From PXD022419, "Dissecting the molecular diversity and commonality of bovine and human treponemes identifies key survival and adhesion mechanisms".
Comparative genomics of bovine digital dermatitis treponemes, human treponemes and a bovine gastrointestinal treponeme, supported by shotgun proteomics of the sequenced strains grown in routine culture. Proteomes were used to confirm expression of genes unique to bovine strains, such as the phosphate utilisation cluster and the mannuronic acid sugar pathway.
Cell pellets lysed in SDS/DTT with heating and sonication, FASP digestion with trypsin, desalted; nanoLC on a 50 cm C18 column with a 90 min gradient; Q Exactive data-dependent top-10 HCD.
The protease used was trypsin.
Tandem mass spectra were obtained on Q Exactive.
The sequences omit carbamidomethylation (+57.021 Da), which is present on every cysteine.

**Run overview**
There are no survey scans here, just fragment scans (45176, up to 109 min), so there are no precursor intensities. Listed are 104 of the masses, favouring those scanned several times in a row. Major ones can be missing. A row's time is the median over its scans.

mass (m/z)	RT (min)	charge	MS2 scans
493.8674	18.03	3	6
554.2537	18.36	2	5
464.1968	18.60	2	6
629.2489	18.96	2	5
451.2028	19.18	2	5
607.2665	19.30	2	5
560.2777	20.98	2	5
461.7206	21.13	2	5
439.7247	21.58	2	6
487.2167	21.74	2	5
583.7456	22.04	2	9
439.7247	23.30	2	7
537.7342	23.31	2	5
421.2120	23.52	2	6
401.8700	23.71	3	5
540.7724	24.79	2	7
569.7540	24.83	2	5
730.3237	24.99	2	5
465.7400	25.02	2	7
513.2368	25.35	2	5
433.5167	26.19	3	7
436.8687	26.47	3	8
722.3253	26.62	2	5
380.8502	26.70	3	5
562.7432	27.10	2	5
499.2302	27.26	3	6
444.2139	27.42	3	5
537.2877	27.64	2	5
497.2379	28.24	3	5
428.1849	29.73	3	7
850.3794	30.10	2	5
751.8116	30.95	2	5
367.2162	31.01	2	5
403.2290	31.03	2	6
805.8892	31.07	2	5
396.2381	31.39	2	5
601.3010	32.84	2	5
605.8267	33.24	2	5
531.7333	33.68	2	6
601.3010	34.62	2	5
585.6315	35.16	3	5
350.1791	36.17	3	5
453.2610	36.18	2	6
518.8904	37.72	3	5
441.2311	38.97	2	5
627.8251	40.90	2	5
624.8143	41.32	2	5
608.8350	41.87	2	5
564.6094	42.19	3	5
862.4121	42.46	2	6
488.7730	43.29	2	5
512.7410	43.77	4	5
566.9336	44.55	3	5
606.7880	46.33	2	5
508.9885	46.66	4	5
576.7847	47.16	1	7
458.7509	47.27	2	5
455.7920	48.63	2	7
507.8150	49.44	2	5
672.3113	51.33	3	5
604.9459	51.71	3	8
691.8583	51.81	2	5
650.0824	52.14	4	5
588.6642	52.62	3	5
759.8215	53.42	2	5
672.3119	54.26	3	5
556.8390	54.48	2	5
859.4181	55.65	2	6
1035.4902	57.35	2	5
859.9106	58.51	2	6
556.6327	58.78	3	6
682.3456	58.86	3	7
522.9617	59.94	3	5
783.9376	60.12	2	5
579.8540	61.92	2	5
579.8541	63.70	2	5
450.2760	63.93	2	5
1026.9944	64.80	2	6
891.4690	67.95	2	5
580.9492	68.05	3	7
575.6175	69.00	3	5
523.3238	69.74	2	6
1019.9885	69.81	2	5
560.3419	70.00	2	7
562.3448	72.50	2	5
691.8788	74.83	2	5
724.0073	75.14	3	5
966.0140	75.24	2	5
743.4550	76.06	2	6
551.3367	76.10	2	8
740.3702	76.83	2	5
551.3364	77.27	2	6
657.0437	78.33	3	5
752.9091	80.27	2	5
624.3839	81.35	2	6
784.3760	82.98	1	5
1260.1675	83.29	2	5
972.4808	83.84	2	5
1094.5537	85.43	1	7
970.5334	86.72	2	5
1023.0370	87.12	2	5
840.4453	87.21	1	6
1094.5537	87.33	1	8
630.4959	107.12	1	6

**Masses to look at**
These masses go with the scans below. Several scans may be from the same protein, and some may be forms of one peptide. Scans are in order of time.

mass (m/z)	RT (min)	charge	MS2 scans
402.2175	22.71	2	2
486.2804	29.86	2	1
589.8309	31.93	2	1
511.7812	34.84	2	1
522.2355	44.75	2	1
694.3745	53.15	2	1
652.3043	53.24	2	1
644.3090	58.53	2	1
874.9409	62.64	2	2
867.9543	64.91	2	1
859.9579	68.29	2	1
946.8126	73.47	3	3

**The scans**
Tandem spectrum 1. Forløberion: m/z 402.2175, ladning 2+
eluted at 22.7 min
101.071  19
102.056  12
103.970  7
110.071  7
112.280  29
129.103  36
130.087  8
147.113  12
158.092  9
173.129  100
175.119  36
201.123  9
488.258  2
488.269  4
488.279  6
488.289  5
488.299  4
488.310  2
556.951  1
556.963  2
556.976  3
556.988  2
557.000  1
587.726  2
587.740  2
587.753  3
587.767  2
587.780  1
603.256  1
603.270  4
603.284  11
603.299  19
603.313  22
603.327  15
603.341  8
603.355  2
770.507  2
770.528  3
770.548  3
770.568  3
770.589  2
Best candidate: unassigned

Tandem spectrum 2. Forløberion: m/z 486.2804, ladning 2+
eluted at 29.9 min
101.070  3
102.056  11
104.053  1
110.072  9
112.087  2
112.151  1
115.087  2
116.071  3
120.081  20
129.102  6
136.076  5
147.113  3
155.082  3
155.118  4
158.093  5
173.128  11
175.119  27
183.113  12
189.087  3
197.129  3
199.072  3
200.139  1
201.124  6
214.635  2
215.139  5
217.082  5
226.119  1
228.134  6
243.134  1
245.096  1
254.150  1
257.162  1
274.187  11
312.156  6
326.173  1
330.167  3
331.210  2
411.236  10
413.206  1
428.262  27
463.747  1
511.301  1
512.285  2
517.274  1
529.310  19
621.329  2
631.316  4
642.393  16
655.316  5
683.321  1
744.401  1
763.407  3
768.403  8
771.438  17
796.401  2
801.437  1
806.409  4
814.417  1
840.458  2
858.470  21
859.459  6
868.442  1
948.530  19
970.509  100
Best candidate: LSEITPGVR
ID confidence: very high
What each peak is: 175.119 (y1), 428.262 (y4), 858.470 (y8), 529.310 (y5), 771.438 (y7), 642.393 (y6), 183.113 (b2-H2O), 173.128 (a2), 274.187 (y2), 102.056 (E immonium), 411.236 (y4-NH3), 312.156 (b3-H2O), 201.124 (b2), 217.082 (internal SE), 215.139 (internal IT), 158.093 (y1-NH3), 199.072 (internal SE-H2O), 330.167 (b3), 189.087 (internal SE-CO), 155.082 (internal PG), 197.129 (internal IT-H2O), 331.210 (y3), 214.635 (y4^2), 112.087 (R-NH3 immonium), 512.285 (y5-NH3), 840.458 (y8-H2O), 254.150 (internal PGV), 257.162 (y2-NH3), 511.301 (y5-H2O), 243.134 (internal EI)

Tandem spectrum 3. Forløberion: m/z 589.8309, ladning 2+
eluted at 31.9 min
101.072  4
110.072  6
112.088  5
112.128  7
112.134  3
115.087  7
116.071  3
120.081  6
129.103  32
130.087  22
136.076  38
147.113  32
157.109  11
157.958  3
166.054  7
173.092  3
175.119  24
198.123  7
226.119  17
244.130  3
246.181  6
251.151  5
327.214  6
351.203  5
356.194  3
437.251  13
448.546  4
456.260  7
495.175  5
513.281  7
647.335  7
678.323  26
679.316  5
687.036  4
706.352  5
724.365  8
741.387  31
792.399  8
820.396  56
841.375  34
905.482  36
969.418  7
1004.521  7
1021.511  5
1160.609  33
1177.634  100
Best candidate: RGIEYSNIVK
ID confidence: very high
What each peak is: 820.396 (b7), 136.076 (Y immonium), 147.113 (y1), 129.103 (y1-H2O), 130.087 (y1-NH3), 792.399 (a7), 456.260 (b4), 327.214 (b3), 246.181 (y2), 706.352 (b6), 112.088 (R-NH3 immonium)

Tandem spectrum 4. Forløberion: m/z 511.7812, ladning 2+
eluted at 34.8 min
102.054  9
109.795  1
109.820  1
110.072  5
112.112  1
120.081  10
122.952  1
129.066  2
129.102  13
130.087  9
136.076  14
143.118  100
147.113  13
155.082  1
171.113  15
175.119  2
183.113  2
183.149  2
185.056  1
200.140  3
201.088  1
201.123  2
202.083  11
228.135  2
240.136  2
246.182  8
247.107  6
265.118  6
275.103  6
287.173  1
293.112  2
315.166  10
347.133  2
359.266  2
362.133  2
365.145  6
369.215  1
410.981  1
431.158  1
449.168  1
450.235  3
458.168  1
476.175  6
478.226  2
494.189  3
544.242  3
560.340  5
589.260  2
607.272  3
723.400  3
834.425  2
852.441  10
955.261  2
Against scan 3, the neutral mass is about 156.10 Da lighter. Recurring here: scan 3's y1 and y2. Moved by the same mass: scan 3's b3 to 171.113 (b2 here).
Best candidate: GIEYSNIVK
ID confidence: very high
What each peak is: 143.118 (a2), 171.113 (b2), 136.076 (Y immonium), 147.113 (y1), 129.102 (y1-H2O), 202.083 (internal SN), 852.441 (y7), 315.166 (internal SNI), 102.054 (E immonium), 130.087 (y1-NH3), 246.182 (y2), 365.145 (internal YSN), 275.103 (internal EY-H2O), 265.118 (internal EY-CO), 560.340 (y5), 200.140 (internal NI-CO), 494.189 (internal EYSN), 723.400 (y6), 228.135 (internal NI), 359.266 (y3), 347.133 (internal YSN-H2O), 293.112 (internal EY)

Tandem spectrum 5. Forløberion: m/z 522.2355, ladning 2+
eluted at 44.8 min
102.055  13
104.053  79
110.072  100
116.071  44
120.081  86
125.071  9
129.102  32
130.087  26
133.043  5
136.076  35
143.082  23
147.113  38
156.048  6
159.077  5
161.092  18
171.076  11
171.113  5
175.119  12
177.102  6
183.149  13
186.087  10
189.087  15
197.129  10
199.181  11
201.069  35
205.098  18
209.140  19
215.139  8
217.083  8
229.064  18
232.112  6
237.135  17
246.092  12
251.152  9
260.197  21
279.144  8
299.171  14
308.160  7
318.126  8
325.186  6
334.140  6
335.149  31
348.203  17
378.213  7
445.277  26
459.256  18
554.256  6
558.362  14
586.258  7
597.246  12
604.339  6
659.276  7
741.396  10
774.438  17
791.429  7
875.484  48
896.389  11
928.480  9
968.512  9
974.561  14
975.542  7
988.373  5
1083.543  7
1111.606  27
Best candidate: FGEIFDCR
ID confidence: very high
What each peak is: 120.081 (F immonium), 335.149 (y2), 205.098 (b2), 102.055 (E immonium), 597.246 (y4), 175.119 (y1), 896.389 (y7), 318.126 (y2-NH3), 177.102 (a2), 334.140 (b3), 133.043 (C(cam) immonium)
Likely interfering peptide: MNPIHVTSEIGQLK, 3+, precursor 522.95. Ions: 147.113 (y1), 246.092 (b2), 260.197 (y2), 445.277 (y4), 558.362 (y5), 774.438 (y7), 875.484 (y8), 1111.606 (y10)

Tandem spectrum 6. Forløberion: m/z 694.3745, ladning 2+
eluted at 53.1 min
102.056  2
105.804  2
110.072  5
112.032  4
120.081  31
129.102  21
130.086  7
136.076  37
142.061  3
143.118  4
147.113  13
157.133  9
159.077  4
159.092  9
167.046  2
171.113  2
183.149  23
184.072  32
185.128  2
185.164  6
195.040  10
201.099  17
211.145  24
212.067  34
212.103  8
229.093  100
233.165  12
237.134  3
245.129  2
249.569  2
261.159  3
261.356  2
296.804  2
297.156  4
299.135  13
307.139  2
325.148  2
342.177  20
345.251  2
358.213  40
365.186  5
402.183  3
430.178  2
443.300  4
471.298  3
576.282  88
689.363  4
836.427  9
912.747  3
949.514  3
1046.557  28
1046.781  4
Best candidate: NNIPIFIPNSMK
ID confidence: very high
What each peak is: 229.093 (b2), 576.282 (y5), 358.213 (internal PIF), 212.067 (b2-NH3), 120.081 (F immonium), 1046.557 (y9), 211.145 (internal IP), 183.149 (internal IP-CO), 129.102 (y1-H2O), 342.177 (b3), 201.099 (a2), 147.113 (y1), 299.135 (internal PNS), 233.165 (internal IF-CO), 836.427 (y7), 212.103 (internal PN), 130.086 (y1-NH3), 365.186 (y3), 689.363 (y6), 471.298 (internal IPIF), 949.514 (y8), 261.159 (internal IF), 325.148 (b3-NH3), 430.178 (internal PNSM)

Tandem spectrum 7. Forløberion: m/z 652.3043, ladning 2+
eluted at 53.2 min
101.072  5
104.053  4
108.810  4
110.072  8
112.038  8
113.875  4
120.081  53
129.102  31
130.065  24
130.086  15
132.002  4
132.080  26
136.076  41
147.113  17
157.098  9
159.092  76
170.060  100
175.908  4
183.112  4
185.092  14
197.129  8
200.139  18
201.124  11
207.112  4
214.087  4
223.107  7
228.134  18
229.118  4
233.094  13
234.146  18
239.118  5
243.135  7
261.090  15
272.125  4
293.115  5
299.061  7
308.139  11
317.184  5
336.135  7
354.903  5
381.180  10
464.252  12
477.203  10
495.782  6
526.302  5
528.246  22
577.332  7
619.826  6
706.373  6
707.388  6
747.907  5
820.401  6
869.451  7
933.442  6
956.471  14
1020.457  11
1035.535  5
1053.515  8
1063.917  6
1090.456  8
Best candidate: WPSYEIFM(+15.99)SK
ID confidence: very high
What each peak is: 159.092 (W immonium), 120.081 (F immonium), 136.076 (Y immonium), 129.102 (y1-H2O), 528.246 (y4), 234.146 (y2), 147.113 (y1), 130.086 (y1-NH3), 956.471 (y8-CH4SO), 464.252 (y4-CH4SO), 1020.457 (y8), 381.180 (y3), 577.332 (y5-CH4SO), 706.373 (y6-CH4SO), 933.442 (y7), 317.184 (y3-CH4SO), 104.053 (M immonium)

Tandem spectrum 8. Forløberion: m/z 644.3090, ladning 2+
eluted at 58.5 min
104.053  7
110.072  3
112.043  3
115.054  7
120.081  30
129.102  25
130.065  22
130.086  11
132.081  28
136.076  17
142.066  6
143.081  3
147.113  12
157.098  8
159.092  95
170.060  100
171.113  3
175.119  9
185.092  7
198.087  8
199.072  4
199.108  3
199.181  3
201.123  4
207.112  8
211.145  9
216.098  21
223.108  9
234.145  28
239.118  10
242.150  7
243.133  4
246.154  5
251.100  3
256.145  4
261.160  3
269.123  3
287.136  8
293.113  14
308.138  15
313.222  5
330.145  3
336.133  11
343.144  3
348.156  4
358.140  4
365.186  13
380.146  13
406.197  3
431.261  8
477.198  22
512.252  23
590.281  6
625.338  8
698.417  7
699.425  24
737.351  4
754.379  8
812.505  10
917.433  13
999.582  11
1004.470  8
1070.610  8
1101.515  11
Relative to scan 7, this peptide measures about 15.99 Da lighter. The peaks in common include scan 7's y1 and y2. Moved by the same mass: that scan's y3 to 365.186, y4 to 512.252, y7 to 917.433, y8 to 1004.470.
Best candidate: WPSYEIFMSK
ID confidence: very high
What each peak is: 159.092 (W immonium), 120.081 (F immonium), 234.145 (y2), 129.102 (y1-H2O), 512.252 (y4), 477.198 (internal PSYE), 136.076 (Y immonium), 380.146 (internal SYE), 917.433 (y7), 365.186 (y3), 147.113 (y1), 130.086 (y1-NH3), 1101.515 (y9), 754.379 (y6), 1004.470 (y8), 625.338 (y5), 104.053 (M immonium), 590.281 (internal PSYEI), 348.156 (y3-NH3), 256.145 (a2), 737.351 (y6-NH3), 406.197 (internal YEI)

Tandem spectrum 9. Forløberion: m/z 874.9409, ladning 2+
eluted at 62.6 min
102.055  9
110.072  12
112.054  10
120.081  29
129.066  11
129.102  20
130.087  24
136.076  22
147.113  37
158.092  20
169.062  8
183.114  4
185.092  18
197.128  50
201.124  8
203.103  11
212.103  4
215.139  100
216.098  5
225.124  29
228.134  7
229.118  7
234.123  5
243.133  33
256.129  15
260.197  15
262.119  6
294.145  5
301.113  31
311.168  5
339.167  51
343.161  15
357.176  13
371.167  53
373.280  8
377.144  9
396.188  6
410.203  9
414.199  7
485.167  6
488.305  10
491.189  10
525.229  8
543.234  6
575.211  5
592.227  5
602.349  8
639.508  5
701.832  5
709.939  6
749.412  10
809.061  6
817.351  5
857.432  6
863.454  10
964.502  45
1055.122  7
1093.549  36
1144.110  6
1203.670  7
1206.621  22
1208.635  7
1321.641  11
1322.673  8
Best candidate: EINADLETNFNDLLK
ID confidence: very high
What each peak is: 215.139 (a2), 339.167 (b3-H2O), 964.502 (y8), 147.113 (y1), 1093.549 (y9), 243.133 (b2), 301.113 (internal NAD), 120.081 (F immonium), 225.124 (b2-H2O), 130.087 (y1-NH3), 1206.621 (y10), 129.102 (y1-H2O), 260.197 (y2), 343.161 (internal NDL), 357.176 (b3), 1321.641 (y11), 749.412 (y6), 863.454 (y7), 491.189 (internal NFND), 488.305 (y4), 377.144 (internal FND), 410.203 (b4-H2O), 102.055 (a1), 602.349 (y5), 373.280 (y3), 525.229 (b5-H2O), 201.124 (internal DL-CO), 229.118 (internal DL), 414.199 (internal INAD), 228.134 (internal IN), 262.119 (internal NF), 543.234 (b5), 216.098 (internal TN), 234.123 (internal NF-CO)

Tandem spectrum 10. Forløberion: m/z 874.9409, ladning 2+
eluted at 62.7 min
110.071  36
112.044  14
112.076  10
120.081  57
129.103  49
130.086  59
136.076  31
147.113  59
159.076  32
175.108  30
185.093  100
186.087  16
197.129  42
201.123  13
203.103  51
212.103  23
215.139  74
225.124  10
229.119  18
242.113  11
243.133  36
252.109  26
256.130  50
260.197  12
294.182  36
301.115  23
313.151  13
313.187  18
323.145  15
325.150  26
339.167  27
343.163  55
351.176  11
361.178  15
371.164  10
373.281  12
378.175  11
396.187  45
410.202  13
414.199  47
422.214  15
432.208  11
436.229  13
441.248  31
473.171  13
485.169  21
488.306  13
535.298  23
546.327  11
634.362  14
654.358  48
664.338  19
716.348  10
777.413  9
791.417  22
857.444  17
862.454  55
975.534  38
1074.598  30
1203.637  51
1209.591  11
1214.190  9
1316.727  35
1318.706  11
Same precursor as scan 9 and at about the same time. Recurring here: scan 9's b2, y1, y2, y3 and y4.
Best candidate: EINADLETNFNDLLK
ID confidence: high
What each peak is: 215.139 (a2), 147.113 (y1), 130.086 (y1-NH3), 120.081 (F immonium), 343.163 (internal NDL), 129.103 (y1-H2O), 414.199 (internal INAD), 243.133 (b2), 339.167 (b3-H2O), 301.115 (internal NAD), 488.306 (y4), 410.202 (b4-H2O), 373.281 (y3), 260.197 (y2), 225.124 (b2-H2O)
Likely interfering peptide: TTASAIEVLAHNVFFK, 2+, precursor 874.47. Ions: 203.103 (b2), 294.182 (y2), 432.208 (b5), 441.248 (y3), 654.358 (y5), 791.417 (y6), 862.454 (y7), 975.534 (y8), 1316.727 (y11)

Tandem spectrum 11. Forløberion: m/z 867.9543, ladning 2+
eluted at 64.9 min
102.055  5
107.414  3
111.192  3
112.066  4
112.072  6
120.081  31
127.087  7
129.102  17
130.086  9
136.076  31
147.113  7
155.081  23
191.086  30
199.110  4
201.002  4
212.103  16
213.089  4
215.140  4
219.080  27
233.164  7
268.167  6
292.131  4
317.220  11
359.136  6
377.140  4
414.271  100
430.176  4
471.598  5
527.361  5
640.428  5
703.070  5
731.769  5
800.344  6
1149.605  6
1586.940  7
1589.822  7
Best candidate: M(+15.99)AGTAFLEEELLPGLK
ID confidence: high
What each peak is: 414.271 (y4), 120.081 (F immonium), 191.086 (a2), 219.080 (b2), 155.081 (b2-CH4SO), 129.102 (y1-H2O), 212.103 (b3-CH4SO), 317.220 (y3), 130.086 (y1-NH3), 147.113 (y1), 359.136 (b4-H2O), 268.167 (internal LPG), 102.055 (E immonium), 527.361 (y5), 430.176 (b5-H2O)

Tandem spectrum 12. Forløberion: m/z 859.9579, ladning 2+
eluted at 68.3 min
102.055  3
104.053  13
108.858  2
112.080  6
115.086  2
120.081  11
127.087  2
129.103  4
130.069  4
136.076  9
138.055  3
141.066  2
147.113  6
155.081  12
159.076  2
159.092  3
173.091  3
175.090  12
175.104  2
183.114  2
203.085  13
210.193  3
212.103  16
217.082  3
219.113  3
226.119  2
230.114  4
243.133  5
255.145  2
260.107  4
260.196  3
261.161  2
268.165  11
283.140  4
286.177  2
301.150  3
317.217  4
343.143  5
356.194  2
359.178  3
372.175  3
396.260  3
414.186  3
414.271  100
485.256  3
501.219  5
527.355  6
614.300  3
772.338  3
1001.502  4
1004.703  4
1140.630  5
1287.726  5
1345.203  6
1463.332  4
Against scan 11, the neutral mass is about 15.99 Da lighter. Shared peaks include scan 11's y1, y3, y4 and y5. Shifted by that mass: scan 11's b2 to 203.085.
Best candidate: MAGTAFLEEELLPGLK
ID confidence: very high
What each peak is: 414.271 (y4), 212.103 (internal AGT-H2O), 203.085 (b2), 104.053 (M immonium), 155.081 (internal PG), 175.090 (a2), 120.081 (F immonium), 268.165 (internal LPG), 527.355 (y5), 147.113 (y1), 343.143 (b4-H2O), 1287.726 (y11), 501.219 (internal LEEE), 243.133 (internal LE), 260.107 (b3), 317.217 (y3), 129.103 (y1-H2O), 230.114 (internal AGT), 301.150 (internal AGTA), 219.113 (internal AF), 414.186 (b5-H2O), 372.175 (internal LEE), 260.196 (y2), 396.260 (y4-H2O), 173.091 (internal TA), 102.055 (E immonium), 159.076 (internal GT), 127.087 (internal PG-CO), 141.066 (internal GT-H2O), 261.161 (internal FL)

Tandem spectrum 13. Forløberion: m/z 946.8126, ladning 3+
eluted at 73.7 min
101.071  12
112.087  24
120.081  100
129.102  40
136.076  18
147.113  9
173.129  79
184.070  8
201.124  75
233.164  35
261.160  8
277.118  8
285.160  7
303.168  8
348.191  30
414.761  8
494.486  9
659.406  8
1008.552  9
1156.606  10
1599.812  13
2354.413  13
Best candidate: TVFIFDSEDGKPFTVFEGYTANILK
ID confidence: high
What each peak is: 120.081 (F immonium), 173.129 (a2), 201.124 (b2), 129.102 (y1-H2O), 233.164 (internal FI-CO), 348.191 (b3), 136.076 (Y immonium), 1599.812 (y14), 1008.552 (y9), 147.113 (y1), 261.160 (internal FI), 659.406 (y6), 277.118 (internal FE)

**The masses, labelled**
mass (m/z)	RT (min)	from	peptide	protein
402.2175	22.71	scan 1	unknown	-
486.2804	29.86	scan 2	LSEITPGVR	Periplasmic binding protein (S5ZQZ7)
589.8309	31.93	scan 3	RGIEYSNIVK	Periplasmic binding protein (S5ZQZ7)
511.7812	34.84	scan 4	GIEYSNIVK	Periplasmic binding protein (S5ZQZ7)
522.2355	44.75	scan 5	FGEIFDCR	Periplasmic binding protein (S5ZQZ7)
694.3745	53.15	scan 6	NNIPIFIPNSMK	Periplasmic binding protein (S5ZQZ7)
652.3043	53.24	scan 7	WPSYEIFM(+15.99)SK	Periplasmic binding protein (S5ZQZ7)
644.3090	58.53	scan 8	WPSYEIFMSK	Periplasmic binding protein (S5ZQZ7)
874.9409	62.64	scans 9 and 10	EINADLETNFNDLLK	Periplasmic binding protein (S5ZQZ7)
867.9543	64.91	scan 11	M(+15.99)AGTAFLEEELLPGLK	Periplasmic binding protein (S5ZQZ7)
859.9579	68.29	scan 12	MAGTAFLEEELLPGLK	Periplasmic binding protein (S5ZQZ7)
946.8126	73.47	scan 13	TVFIFDSEDGKPFTVFEGYTANILK	Periplasmic binding protein (S5ZQZ7)

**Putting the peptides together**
- Scans 2, 3, 4, 5, 6, 7, 8, 9, 10, 11, 12 and 13: 9 peptides of Periplasmic binding protein (TPE_2610, S5ZQZ7, Treponema pedis). These scans cover residues 101-116, 129-138, 153-197, 225-249 and 326-334 of its 349 residues.